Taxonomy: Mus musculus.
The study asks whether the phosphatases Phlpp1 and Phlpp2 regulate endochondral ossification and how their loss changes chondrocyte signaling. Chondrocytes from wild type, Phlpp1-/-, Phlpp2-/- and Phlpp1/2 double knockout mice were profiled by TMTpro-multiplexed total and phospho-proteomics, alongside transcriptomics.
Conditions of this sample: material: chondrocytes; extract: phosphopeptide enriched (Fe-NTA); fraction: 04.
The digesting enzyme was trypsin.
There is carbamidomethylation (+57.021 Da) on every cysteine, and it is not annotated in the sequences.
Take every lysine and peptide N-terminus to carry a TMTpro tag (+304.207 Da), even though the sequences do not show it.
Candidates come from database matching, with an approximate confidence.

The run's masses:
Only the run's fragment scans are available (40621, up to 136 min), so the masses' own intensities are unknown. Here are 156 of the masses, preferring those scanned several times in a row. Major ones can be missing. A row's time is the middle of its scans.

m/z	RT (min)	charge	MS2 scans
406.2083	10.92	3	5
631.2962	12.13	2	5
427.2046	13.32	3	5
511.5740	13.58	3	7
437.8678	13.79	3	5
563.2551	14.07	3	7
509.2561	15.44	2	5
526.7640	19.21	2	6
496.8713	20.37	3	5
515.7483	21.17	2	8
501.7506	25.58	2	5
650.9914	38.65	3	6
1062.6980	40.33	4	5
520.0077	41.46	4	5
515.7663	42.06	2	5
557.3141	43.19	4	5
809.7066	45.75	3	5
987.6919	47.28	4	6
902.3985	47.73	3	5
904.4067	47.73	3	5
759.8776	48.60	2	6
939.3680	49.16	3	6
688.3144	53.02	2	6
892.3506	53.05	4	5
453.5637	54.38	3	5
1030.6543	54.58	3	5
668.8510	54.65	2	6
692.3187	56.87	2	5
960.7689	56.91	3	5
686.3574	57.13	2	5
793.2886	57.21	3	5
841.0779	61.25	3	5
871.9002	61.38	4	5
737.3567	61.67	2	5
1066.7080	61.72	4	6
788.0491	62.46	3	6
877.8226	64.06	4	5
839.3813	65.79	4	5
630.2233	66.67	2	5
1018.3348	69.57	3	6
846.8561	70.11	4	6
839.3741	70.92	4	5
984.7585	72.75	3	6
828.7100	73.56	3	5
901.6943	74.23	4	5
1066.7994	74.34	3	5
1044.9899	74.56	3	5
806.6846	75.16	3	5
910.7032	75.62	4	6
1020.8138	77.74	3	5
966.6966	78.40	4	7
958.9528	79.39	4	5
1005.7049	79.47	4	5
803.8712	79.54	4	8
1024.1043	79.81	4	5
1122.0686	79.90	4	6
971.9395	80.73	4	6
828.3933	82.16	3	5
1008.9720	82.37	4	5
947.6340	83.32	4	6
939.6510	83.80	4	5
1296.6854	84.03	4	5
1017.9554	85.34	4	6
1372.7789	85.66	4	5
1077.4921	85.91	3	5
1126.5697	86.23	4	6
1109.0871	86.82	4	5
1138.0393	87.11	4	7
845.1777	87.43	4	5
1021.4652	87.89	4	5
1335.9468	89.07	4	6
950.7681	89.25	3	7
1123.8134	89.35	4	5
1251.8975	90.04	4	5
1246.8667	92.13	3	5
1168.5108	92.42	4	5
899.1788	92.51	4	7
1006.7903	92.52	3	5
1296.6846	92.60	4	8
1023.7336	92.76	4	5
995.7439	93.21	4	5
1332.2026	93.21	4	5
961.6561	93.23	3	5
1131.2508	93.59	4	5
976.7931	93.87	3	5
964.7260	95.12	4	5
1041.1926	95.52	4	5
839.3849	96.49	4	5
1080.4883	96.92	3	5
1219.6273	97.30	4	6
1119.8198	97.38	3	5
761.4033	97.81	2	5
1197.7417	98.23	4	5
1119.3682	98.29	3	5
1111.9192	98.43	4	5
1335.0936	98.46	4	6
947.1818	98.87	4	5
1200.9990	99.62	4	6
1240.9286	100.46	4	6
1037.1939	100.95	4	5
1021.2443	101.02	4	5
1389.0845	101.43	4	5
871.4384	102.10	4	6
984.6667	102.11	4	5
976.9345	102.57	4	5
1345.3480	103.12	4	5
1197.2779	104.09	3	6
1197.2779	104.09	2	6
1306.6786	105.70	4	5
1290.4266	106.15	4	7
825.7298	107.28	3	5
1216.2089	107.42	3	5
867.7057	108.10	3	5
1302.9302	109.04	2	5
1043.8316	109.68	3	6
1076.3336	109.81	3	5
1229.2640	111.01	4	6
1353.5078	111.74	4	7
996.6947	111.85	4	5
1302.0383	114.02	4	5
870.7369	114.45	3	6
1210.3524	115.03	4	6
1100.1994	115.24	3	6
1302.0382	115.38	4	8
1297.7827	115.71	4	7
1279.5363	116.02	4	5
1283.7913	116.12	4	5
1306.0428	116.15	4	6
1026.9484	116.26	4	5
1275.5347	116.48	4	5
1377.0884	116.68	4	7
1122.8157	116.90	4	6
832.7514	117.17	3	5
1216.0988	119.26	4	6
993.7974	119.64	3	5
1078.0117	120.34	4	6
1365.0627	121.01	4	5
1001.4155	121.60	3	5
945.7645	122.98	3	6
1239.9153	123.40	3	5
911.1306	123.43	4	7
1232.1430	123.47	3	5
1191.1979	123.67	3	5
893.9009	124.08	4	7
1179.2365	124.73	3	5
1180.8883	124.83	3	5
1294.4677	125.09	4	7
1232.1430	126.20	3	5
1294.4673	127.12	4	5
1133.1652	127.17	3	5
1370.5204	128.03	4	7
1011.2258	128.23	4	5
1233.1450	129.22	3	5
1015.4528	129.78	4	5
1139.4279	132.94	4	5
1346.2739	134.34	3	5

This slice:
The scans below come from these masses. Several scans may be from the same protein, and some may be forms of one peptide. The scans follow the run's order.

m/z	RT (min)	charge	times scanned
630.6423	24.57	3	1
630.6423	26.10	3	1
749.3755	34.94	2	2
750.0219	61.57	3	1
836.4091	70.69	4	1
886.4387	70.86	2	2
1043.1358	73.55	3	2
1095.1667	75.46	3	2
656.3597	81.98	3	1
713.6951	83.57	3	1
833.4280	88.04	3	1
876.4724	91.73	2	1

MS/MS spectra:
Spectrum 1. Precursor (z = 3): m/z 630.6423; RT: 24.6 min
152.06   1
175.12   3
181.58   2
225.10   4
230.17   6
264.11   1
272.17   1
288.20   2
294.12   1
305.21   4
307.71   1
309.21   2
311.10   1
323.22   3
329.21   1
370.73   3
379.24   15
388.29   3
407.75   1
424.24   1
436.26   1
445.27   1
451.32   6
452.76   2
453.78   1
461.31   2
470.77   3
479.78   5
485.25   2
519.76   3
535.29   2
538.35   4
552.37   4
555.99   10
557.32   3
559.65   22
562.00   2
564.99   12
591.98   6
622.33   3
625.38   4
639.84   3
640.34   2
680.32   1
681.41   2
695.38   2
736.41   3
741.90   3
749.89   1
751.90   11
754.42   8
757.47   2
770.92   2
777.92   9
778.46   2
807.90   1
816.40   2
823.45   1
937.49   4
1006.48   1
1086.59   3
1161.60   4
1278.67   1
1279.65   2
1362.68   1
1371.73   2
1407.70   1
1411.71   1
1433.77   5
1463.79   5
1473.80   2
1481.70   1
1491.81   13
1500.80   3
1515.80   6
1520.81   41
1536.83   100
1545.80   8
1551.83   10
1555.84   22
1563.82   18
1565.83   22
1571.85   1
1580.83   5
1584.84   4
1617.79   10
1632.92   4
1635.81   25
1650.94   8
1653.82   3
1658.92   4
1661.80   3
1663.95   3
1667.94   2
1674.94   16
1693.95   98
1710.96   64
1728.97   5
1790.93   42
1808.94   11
Fragment annotation: 451.32 (y1); 538.35 (y2); 625.38 (y3); 754.42 (y4); 461.31 (b1); 309.21 (b2²⁺); 485.25 (b6²⁺); 736.41 (y4-H2O); 823.45 (y5-H3PO4); 937.49 (y7-H3PO4); 329.21 (b3-NH3²⁺); 757.47 (b4-H3PO4); 379.24 (b4-H3PO4²⁺); 407.75 (b5-H3PO4²⁺); 436.26 (b6-H3PO4²⁺); 519.76 (b7-H3PO4²⁺); 305.21 (whole tag)
Top hit: RRGT(+79.97)GGS(+79.97)ESSK
P(correct): 90%
Competing matches: none
From: SUN domain-containing protein 2 (Sun2, Q8BJS4)

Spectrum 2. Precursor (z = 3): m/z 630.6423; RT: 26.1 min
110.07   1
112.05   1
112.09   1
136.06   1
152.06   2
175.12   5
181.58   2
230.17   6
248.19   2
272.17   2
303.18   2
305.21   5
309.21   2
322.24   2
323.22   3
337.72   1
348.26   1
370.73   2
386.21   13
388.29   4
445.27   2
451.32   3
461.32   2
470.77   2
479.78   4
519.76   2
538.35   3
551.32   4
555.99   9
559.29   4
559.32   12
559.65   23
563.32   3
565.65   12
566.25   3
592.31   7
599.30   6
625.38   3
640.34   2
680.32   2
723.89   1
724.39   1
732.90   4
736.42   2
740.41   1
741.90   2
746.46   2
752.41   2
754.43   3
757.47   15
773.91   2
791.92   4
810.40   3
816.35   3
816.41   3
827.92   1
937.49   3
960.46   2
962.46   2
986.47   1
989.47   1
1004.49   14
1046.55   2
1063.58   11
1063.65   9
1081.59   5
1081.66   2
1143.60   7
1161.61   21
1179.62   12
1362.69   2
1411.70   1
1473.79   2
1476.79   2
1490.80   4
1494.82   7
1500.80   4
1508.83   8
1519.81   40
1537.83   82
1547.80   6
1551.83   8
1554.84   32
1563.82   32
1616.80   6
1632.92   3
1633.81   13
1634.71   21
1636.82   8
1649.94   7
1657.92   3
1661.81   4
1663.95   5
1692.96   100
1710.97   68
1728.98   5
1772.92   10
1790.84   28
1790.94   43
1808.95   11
Same precursor as scan 1, but 2 min later. Recurring here: scan 1's b1, b2²⁺, y1, y2, y3 and y4.
Fragment annotation: 451.32 (y1); 538.35 (y2); 625.38 (y3); 754.43 (y4); 461.32 (b1); 309.21 (b2²⁺); 337.72 (b3²⁺); 736.42 (y4-H2O); 937.49 (y7-H3PO4); 757.47 (b4-H3PO4); 519.76 (b7-H3PO4²⁺); 112.09 (R-NH3 immonium); 305.21 (whole tag)
Top hit: RRGT(+79.97)GGS(+79.97)ESSK
P(correct): 90%
Competing matches: none
From: SUN domain-containing protein 2 (Sun2, Q8BJS4)

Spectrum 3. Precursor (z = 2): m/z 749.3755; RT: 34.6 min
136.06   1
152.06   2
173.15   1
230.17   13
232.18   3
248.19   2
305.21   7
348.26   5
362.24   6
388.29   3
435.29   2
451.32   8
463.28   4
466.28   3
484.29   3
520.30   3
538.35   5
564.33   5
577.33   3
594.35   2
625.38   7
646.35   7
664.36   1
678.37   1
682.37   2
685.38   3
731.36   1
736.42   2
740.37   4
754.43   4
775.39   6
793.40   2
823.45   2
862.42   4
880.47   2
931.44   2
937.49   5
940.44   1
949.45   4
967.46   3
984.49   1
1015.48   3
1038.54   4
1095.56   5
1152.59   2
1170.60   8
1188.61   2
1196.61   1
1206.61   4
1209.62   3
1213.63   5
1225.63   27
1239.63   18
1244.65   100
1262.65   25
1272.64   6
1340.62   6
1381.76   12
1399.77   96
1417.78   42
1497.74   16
Compared with scan 1, the neutral mass is about 392.17 Da lighter. The peaks in common include scan 1's y1, y2, y3 and y4.
Fragment annotation: 451.32 (y1); 538.35 (y2); 625.38 (y3); 754.43 (y4); 362.24 (b1); 463.28 (b2); 520.30 (b3); 577.33 (b4); 736.42 (y4-H2O); 823.45 (y5-H3PO4); 880.47 (y6-H3PO4); 937.49 (y7-H3PO4); 1038.54 (y8-H3PO4); 646.35 (b5-H3PO4); 775.39 (b6-H3PO4); 862.42 (b7-H3PO4); 949.45 (b8-H3PO4); 435.29 (a2); 740.37 (prec-H2O²⁺); 1497.74 (prec); 305.21 (whole tag)
Top hit: GTGGS(+79.97)ESSK
P(correct): 95%
Competing matches: GTGGSES(+79.97)SK, probability 5%
From: SUN domain-containing protein 2 (Sun2, Q8BJS4)

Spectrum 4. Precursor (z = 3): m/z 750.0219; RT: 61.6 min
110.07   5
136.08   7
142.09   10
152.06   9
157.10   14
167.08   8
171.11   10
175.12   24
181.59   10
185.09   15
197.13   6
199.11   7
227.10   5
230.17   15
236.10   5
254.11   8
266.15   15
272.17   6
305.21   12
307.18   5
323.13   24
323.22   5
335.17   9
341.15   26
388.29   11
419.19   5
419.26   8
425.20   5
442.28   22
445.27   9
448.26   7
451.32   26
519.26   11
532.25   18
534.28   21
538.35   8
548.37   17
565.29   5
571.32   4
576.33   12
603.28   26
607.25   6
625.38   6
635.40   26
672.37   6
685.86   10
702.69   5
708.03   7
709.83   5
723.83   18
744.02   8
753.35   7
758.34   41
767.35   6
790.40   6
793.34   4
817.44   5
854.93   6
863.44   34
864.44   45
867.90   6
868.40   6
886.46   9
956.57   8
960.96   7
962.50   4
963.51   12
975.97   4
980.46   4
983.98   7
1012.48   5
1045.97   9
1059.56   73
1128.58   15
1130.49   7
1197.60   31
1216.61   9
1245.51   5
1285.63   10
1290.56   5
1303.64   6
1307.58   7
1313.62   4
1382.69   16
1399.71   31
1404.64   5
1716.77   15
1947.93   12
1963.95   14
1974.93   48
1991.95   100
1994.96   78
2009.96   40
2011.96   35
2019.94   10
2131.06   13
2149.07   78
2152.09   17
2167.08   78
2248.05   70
Fragment annotation: 175.12 (y1); 442.28 (y4); 571.32 (y5); 672.37 (y6); 1130.49 (y9); 1245.51 (y10); 419.26 (b1); 534.28 (b2); 817.44 (b5); 886.46 (b6-H2O); 744.02 (prec-H2O³⁺); 2248.05 (prec); 136.08 (Y immonium); 305.21 (whole tag)
Top hit: NDPSVSVDY(+79.97)NTTEPAVR
P(correct): 90%
Competing matches: none
From: Tensin-2 (Tns2, Q8CGB6)

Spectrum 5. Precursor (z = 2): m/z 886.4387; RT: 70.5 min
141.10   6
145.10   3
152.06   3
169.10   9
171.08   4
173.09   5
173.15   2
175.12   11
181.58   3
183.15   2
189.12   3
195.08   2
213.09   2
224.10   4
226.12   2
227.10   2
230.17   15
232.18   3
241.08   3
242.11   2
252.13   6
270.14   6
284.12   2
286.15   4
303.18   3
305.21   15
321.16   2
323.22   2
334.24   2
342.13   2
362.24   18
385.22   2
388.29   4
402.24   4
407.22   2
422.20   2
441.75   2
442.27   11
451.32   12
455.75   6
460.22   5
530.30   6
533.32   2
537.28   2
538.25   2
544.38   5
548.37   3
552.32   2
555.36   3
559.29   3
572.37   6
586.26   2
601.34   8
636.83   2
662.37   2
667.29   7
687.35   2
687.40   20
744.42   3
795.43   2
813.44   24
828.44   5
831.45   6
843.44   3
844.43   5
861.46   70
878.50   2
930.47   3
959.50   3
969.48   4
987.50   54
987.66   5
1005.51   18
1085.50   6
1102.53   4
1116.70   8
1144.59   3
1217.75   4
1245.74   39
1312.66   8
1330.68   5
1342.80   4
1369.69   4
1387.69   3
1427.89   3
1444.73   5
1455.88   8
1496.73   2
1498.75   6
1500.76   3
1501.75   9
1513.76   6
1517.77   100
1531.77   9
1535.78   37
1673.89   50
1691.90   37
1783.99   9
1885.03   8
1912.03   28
Fragment annotation: 175.12 (y1); 303.18 (y2); 402.24 (y3); 530.30 (y4); 601.34 (y5); 861.46 (y7); 362.24 (b1); 572.37 (b3); 687.40 (b4); 744.42 (b5); 286.15 (y2-NH3); 385.22 (y3-NH3); 844.43 (y7-NH3); 930.47 (y8-H3PO4); 987.50 (y9-H3PO4); 1102.53 (y10-H3PO4); 1312.66 (y12-H3PO4); 813.44 (b6-H3PO4); 1144.59 (b9-H3PO4); 334.24 (a1); 544.38 (a3); 460.22 (int. PYAQ); 559.29 (int. PYAQV); 305.21 (whole tag)
Top hit: GPLDGS(+79.97)PYAQVQR
P(correct): 99%
Competing matches: none
From: Tensin-2 (Tns2, Q8CGB6)

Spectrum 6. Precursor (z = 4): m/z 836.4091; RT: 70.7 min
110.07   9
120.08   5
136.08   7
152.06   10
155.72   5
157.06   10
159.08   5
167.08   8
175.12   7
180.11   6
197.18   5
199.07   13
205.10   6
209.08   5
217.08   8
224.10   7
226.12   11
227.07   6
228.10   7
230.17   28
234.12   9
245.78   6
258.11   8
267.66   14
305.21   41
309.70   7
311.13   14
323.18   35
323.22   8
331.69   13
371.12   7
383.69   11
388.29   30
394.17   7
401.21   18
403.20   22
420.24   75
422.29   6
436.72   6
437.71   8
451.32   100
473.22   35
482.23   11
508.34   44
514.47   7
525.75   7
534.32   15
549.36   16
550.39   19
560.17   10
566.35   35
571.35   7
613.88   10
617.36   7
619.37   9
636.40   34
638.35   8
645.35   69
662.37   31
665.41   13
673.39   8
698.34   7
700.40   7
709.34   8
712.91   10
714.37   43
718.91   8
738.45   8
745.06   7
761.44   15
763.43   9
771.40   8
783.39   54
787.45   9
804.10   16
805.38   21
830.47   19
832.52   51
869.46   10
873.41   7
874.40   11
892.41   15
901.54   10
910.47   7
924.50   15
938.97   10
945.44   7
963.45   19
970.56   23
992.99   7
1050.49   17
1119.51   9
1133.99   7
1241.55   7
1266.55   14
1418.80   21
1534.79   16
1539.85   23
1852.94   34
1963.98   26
Fragment annotation: 451.32 (y1); 508.34 (y2); 636.40 (y3); 832.52 (y5); 1534.79 (y11); 910.47 (y14²⁺); 938.97 (y15²⁺); 1963.98 (y16); 420.24 (b1); 645.35 (b3); 805.38 (b4); 892.41 (b5); 963.45 (b6); 1050.49 (b7); 1266.55 (b9); 619.37 (y3-NH3); 901.54 (y6-H3PO4); 718.91 (y11-H3PO4²⁺); 874.40 (b5-H2O); 945.44 (b6-H2O); 1119.51 (b8-H2O); 617.36 (a3); 110.07 (H immonium); 305.21 (whole tag)
Top hit: DPQCSASSELSGPSTPLHTSS(+79.97)PVQGK
P(correct): 80%
Competing matches: DPQCSASSELSGPSTPLHTS(+79.97)SPVQGK, probability 10%; DPQCSASSELSGPSTPLHT(+79.97)SSPVQGK, probability 5%
From: Tensin-2 (Tns2, Q8CGB6)

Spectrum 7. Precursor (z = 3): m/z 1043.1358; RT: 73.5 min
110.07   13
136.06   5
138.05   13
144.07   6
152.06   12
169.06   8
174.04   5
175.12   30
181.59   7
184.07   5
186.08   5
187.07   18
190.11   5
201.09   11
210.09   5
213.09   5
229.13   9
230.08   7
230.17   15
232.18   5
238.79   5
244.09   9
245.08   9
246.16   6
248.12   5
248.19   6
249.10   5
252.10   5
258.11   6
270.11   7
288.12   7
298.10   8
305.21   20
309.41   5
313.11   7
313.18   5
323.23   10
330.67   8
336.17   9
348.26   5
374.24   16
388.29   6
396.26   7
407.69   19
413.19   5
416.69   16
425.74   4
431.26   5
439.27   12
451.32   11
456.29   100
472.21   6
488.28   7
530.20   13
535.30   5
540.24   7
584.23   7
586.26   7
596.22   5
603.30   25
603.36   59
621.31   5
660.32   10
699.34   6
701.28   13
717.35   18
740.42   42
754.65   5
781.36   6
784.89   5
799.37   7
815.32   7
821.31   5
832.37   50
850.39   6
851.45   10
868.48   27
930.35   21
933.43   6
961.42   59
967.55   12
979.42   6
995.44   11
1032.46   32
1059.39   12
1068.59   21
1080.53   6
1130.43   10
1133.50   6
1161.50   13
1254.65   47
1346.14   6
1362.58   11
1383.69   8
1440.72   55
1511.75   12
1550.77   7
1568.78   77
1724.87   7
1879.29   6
Fragment annotation: 175.12 (y1); 246.16 (y2); 456.29 (y4); 603.36 (y5); 740.42 (y6); 868.48 (y7); 967.55 (y8); 1068.59 (y9); 1254.65 (y11); 1383.69 (y12); 1440.72 (y13); 1511.75 (y14); 1568.78 (y15); 784.89 (y15²⁺); 1724.87 (y17); 472.21 (b1); 586.26 (b3); 701.28 (b4); 815.32 (b6); 930.35 (b7); 1059.39 (b8); 1130.43 (b9); 229.13 (y2-NH3); 439.27 (y4-NH3); 851.45 (y7-NH3); 1550.77 (y15-H2O); 431.26 (b2-H3PO4); 488.28 (b3-H3PO4); 603.30 (b4-H3PO4); 660.32 (b5-H3PO4); 717.35 (b6-H3PO4); 832.37 (b7-H3PO4); 961.42 (b8-H3PO4); 1032.46 (b9-H3PO4); 1161.50 (b10-H3PO4); 1362.58 (b13-H3PO4); 169.06 (int. EG-H2O); 187.07 (int. EG); 201.09 (int. EA); 230.08 (int. GGD); 244.09 (int. GEG); 245.08 (int. DE); 258.11 (int. AEG); 270.11 (int. GET-H2O); 288.12 (int. GET); 413.19 (int. QHF); 110.07 (H immonium); 305.21 (whole tag)
Top hit: S(+79.97)GGDGGDEAEGSGVGAGEGETVQHFPLAR
P(correct): 99%
Competing matches: none
From: Zinc finger and BTB domain containing 10 (Zbtb10, E9Q8X5)

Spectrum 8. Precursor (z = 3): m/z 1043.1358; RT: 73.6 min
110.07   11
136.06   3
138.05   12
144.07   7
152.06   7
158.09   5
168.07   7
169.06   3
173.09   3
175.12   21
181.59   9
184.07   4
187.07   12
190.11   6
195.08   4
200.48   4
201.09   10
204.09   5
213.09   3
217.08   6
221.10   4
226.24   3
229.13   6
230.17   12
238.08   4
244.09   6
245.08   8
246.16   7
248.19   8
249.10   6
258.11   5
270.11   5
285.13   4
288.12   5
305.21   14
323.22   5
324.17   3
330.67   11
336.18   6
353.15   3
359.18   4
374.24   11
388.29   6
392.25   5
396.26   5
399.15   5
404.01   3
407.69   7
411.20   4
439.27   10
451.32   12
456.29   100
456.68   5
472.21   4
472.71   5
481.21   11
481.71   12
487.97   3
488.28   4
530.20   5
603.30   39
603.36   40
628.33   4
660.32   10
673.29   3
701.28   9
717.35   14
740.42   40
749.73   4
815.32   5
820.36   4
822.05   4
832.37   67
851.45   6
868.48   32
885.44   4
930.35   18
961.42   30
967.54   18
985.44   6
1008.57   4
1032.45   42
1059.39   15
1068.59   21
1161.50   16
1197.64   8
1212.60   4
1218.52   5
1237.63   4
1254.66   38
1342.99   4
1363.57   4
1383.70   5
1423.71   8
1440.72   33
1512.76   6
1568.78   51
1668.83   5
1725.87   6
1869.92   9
The same precursor as scan 7 and at about the same time. Recurring here: that scan's y6, y7, y8, y9, y11, y12, y13 and y15.
Fragment annotation: 175.12 (y1); 246.16 (y2); 456.29 (y4); 603.36 (y5); 740.42 (y6); 868.48 (y7); 967.54 (y8); 1068.59 (y9); 1197.64 (y10); 1254.66 (y11); 1383.70 (y12); 1440.72 (y13); 1568.78 (y15); 472.21 (b1); 701.28 (b4); 815.32 (b6); 930.35 (b7); 1059.39 (b8); 158.09 (y1-NH3); 229.13 (y2-NH3); 439.27 (y4-NH3); 851.45 (y7-NH3); 1237.63 (y11-NH3); 488.28 (b3-H3PO4); 603.30 (b4-H3PO4); 660.32 (b5-H3PO4); 717.35 (b6-H3PO4); 832.37 (b7-H3PO4); 961.42 (b8-H3PO4); 1032.45 (b9-H3PO4); 1161.50 (b10-H3PO4); 1218.52 (b11-H3PO4); 673.29 (a4); 169.06 (int. EG-H2O); 173.09 (int. EA-CO); 187.07 (int. EG); 201.09 (int. EA); 217.08 (int. DE-CO); 244.09 (int. GEG); 245.08 (int. DE); 258.11 (int. AEG); 270.11 (int. GET-H2O); 285.13 (int. HF); 288.12 (int. GET); 110.07 (H immonium); 305.21 (whole tag)
Top hit: S(+79.97)GGDGGDEAEGSGVGAGEGETVQHFPLAR
P(correct): 99%
Competing matches: none
From: Zinc finger and BTB domain containing 10 (Zbtb10, E9Q8X5)

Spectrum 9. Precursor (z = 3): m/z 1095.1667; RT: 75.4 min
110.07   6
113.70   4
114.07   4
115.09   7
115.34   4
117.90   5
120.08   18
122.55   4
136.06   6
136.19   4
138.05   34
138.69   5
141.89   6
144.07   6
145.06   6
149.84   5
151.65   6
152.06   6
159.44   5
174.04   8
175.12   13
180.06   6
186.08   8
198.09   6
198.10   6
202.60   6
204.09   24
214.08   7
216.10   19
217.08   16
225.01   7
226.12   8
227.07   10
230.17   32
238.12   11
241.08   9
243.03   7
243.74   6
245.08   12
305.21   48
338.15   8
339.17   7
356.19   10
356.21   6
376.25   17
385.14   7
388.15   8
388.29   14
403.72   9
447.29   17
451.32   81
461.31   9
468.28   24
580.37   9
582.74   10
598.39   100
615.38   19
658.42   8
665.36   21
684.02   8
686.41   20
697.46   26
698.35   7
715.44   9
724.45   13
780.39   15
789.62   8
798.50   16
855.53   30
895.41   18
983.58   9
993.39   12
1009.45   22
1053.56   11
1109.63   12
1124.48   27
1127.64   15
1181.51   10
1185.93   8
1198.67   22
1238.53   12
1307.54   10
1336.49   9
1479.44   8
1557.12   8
Fragment annotation: 451.32 (y1); 598.39 (y2); 697.46 (y3); 798.50 (y4); 855.53 (y5); 983.58 (y6); 1127.64 (y8); 1198.67 (y9); 468.28 (b1); 993.39 (b5); 1336.49 (b9); 580.37 (y2-H2O); 1109.63 (y8-H2O); 665.36 (b3-H3PO4); 780.39 (b4-H3PO4); 895.41 (b5-H3PO4); 1009.45 (b6-H3PO4); 1124.48 (b7-H3PO4); 1181.51 (b8-H3PO4); 1238.53 (b9-H3PO4); 145.06 (int. GS); 198.09 (int. SQ-H2O); 216.10 (int. SQ); 120.08 (F immonium); 305.21 (whole tag)
Top hit: YS(+79.97)QDDNDGGSSSSGASSVAGSQGTVFK
P(correct): 99%
Competing matches: none
From: SUN domain-containing protein 2 (Sun2, Q8BJS4)

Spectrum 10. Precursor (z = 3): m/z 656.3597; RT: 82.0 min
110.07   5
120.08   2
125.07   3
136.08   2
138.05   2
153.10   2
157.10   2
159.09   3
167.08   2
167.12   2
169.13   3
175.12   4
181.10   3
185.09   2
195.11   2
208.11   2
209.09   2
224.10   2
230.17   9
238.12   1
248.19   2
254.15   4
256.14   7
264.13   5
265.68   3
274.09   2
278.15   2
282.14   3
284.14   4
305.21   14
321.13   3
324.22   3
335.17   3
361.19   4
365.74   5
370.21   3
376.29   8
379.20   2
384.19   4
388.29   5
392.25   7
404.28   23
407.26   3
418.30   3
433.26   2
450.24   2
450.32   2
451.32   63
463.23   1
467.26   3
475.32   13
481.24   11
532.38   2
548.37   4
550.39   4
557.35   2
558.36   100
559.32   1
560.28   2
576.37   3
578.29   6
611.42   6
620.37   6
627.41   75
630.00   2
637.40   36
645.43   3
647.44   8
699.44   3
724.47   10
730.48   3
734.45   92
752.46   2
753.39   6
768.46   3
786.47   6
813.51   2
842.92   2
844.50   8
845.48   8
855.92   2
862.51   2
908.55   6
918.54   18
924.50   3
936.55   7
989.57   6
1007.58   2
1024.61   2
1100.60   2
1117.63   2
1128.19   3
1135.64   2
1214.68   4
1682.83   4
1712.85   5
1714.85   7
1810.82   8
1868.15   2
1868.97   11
Fragment annotation: 451.32 (y1); 637.40 (y2); 734.45 (y3); 862.51 (y4); 1117.63 (y7); 559.32 (y7²⁺); 1214.68 (y8); 404.28 (b1); 475.32 (b2); 753.39 (b4); 620.37 (y2-NH3); 844.50 (y4-H2O); 845.48 (y4-NH3); 1100.60 (y7-NH3); 558.36 (b3-H3PO4); 752.46 (b5-H3PO4); 936.55 (b7-H3PO4); 1007.58 (b8-H3PO4); 1135.64 (b9-H3PO4); 376.29 (a1); 157.10 (int. PS-CO); 167.08 (int. PS-H2O); 167.12 (int. PP-CO); 185.09 (int. PS); 195.11 (int. PP); 256.14 (int. PW-CO); 264.13 (int. PPS-H2O); 282.14 (int. PPS); 284.14 (int. PW); 379.20 (int. PPPS); 384.19 (int. PSAQ); 450.24 (int. PPPSA); 481.24 (int. PPSAQ); 578.29 (int. PPPSAQ); 159.09 (W immonium); 305.21 (whole tag)
Top hit: VAT(+79.97)PPPSAQPWK
P(correct): 99%
Competing matches: none
From: Tensin-2 (Tns2, Q8CGB6)

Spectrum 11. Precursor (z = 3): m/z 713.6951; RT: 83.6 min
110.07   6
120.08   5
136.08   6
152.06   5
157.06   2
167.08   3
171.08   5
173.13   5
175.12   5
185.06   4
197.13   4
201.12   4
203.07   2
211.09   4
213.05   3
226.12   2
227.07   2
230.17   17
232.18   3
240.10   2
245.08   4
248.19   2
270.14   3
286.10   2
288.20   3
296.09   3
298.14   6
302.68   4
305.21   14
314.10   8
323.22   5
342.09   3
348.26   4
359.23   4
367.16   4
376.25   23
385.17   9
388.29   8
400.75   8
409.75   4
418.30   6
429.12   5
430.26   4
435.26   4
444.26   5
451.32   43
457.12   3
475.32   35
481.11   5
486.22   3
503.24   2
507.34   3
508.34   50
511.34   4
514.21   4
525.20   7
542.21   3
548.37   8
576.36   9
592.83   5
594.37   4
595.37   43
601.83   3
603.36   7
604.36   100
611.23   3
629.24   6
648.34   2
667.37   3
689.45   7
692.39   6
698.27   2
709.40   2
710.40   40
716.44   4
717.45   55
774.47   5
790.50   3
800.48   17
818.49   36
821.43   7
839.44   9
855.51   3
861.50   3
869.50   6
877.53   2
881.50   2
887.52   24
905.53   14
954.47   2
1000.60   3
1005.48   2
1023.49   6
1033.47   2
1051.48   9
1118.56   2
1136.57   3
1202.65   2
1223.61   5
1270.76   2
Fragment annotation: 451.32 (y1); 508.34 (y2); 595.37 (y3); 710.40 (y4); 839.44 (y5); 954.47 (y6); 376.25 (b1); 475.32 (b2); 604.36 (b3); 717.45 (b4); 818.49 (b5); 905.53 (b6); 692.39 (y4-H2O); 821.43 (y5-H2O); 1023.49 (y7-H3PO4); 1136.57 (y8-H3PO4); 1223.61 (y9-H3PO4); 800.48 (b5-H2O); 887.52 (b6-H2O); 1000.60 (b7-H2O); 1202.65 (b9-H3PO4); 348.26 (a1); 576.36 (a3); 689.45 (a4); 790.50 (a5); 877.53 (a6); 173.13 (int. SL-CO); 185.06 (int. DS-H2O); 201.12 (int. SL); 203.07 (int. DS); 227.07 (int. DE-H2O); 245.08 (int. DE); 305.21 (whole tag)
Top hit: AVELTSLS(+79.97)DEDSGK
P(correct): 98%
Competing matches: none
From: Zinc finger protein SNAI1 (Snai1, Q02085)

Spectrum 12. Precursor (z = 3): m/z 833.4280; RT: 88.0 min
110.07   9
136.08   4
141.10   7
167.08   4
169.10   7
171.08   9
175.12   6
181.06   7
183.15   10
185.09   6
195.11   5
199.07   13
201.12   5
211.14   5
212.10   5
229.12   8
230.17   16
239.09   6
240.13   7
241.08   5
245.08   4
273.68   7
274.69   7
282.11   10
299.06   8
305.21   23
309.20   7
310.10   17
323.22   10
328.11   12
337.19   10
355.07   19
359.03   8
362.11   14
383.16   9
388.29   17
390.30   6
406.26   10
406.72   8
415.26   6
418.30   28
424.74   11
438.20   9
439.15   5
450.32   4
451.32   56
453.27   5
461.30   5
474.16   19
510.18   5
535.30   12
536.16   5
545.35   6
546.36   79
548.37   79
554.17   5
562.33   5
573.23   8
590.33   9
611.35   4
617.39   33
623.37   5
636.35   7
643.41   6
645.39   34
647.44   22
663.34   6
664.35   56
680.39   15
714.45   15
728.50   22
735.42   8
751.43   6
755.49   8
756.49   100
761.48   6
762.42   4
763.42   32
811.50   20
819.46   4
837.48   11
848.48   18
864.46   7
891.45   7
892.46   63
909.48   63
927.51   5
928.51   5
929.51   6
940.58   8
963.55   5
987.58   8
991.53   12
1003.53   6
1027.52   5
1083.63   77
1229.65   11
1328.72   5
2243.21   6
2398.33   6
Fragment annotation: 451.32 (y1); 548.37 (y2); 274.69 (y2²⁺); 406.72 (y4²⁺); 909.48 (y5); 418.30 (b1); 546.36 (b2); 643.41 (b3); 756.49 (b4); 940.58 (b6); 1229.65 (b8); 1328.72 (b9); 617.39 (y3-H3PO4); 309.20 (y3-H3PO4²⁺); 714.45 (y4-H3PO4); 811.50 (y5-H3PO4); 892.46 (y5-NH3); 406.26 (y5-H3PO4²⁺); 390.30 (a1); 728.50 (a4); 167.08 (int. PS-H2O); 183.15 (int. PL-CO); 185.09 (int. PS); 195.11 (int. PP); 201.12 (int. EV-CO); 211.14 (int. PL); 229.12 (int. EV); 362.11 (int. PPS(+79.97)); 474.16 (int. PSCE); 573.23 (int. PSCEV); 305.21 (whole tag)
Top hit: LQPLPSCEVCTPPS(+79.97)PK
P(correct): 99%
Competing matches: none
From: Regulator of G-protein signaling 19 (Rgs19, Q9CX84)

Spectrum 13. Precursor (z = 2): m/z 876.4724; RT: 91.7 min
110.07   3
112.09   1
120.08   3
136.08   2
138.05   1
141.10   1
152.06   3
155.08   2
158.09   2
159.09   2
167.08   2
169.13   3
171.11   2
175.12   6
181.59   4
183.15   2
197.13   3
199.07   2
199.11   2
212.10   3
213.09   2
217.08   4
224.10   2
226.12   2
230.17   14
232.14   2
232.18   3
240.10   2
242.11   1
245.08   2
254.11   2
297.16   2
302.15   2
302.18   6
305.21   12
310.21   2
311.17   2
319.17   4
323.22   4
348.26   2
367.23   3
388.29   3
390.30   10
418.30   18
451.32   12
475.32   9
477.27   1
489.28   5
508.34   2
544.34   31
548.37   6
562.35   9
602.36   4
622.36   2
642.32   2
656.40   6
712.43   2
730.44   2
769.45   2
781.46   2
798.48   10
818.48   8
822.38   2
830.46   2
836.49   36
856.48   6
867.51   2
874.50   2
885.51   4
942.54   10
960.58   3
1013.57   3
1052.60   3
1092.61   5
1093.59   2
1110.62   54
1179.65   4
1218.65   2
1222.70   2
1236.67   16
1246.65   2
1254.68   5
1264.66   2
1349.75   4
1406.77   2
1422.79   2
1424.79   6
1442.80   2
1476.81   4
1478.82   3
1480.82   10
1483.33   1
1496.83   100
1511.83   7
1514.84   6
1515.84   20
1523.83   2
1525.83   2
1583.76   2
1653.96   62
Fragment annotation: 175.12 (y1); 232.14 (y2); 319.17 (y3); 489.28 (y5); 602.36 (y6); 798.48 (y8); 885.51 (y9); 942.54 (y10); 1013.57 (y11); 1110.62 (y12); 418.30 (b1); 475.32 (b2); 642.32 (b3); 158.09 (y1-NH3); 302.15 (y3-NH3); 781.46 (y8-NH3); 867.51 (y9-H2O); 1092.61 (y12-H2O); 1093.59 (y12-NH3); 1179.65 (y13-H3PO4); 1236.67 (y14-H3PO4); 544.34 (b3-H3PO4); 712.43 (b5-H3PO4); 769.45 (b6-H3PO4); 856.48 (b7-H3PO4); 1052.60 (b9-H3PO4); 1222.70 (b11-H3PO4); 390.30 (a1); 224.10 (int. GSP-H2O); 226.12 (int. PAG); 242.11 (int. GSP); 310.21 (int. PVL); 367.23 (int. PVLG); 112.09 (R-NH3 immonium); 305.21 (whole tag)
Top hit: LGS(+79.97)PAGSPVLGISGR
P(correct): 99%
Competing matches: none
From: Diacylglycerol kinase theta (Dgkq, Q6P5E8)

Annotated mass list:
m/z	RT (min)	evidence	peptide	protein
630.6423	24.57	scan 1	RRGT(+79.97)GGS(+79.97)ESSK	Sun2
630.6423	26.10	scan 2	RRGT(+79.97)GGS(+79.97)ESSK	Sun2
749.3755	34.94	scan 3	GTGGS(+79.97)ESSK (site uncertain)	Sun2
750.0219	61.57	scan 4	NDPSVSVDY(+79.97)NTTEPAVR	Tns2
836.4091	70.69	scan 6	DPQCSASSELSGPSTPLHTSS(+79.97)PVQGK (site uncertain)	Tns2
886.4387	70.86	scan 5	GPLDGS(+79.97)PYAQVQR	Tns2
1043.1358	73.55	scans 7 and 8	S(+79.97)GGDGGDEAEGSGVGAGEGETVQHFPLAR	Zbtb10
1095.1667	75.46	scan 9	YS(+79.97)QDDNDGGSSSSGASSVAGSQGTVFK	Sun2
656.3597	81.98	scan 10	VAT(+79.97)PPPSAQPWK	Tns2
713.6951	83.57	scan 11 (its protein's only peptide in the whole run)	AVELTSLS(+79.97)DEDSGK	Snai1 (rests on one peptide)
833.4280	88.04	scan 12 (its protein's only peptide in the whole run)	LQPLPSCEVCTPPS(+79.97)PK	Rgs19 (rests on one peptide)
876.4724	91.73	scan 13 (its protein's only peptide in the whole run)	LGS(+79.97)PAGSPVLGISGR	Dgkq (rests on one peptide)

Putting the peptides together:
- Scans 1, 2, 3 and 9: 3 peptides of SUN domain-containing protein 2 (Sun2, Q8BJS4). These scans cover residues 11-37 and 114-124 of its 731 residues.
- Scans 4, 5, 6 and 10: 4 peptides of Tensin-2 (Tns2, Q8CGB6). These scans cover residues 436-452, 476-488, 895-920 and 1171-1182 of its 1400 residues.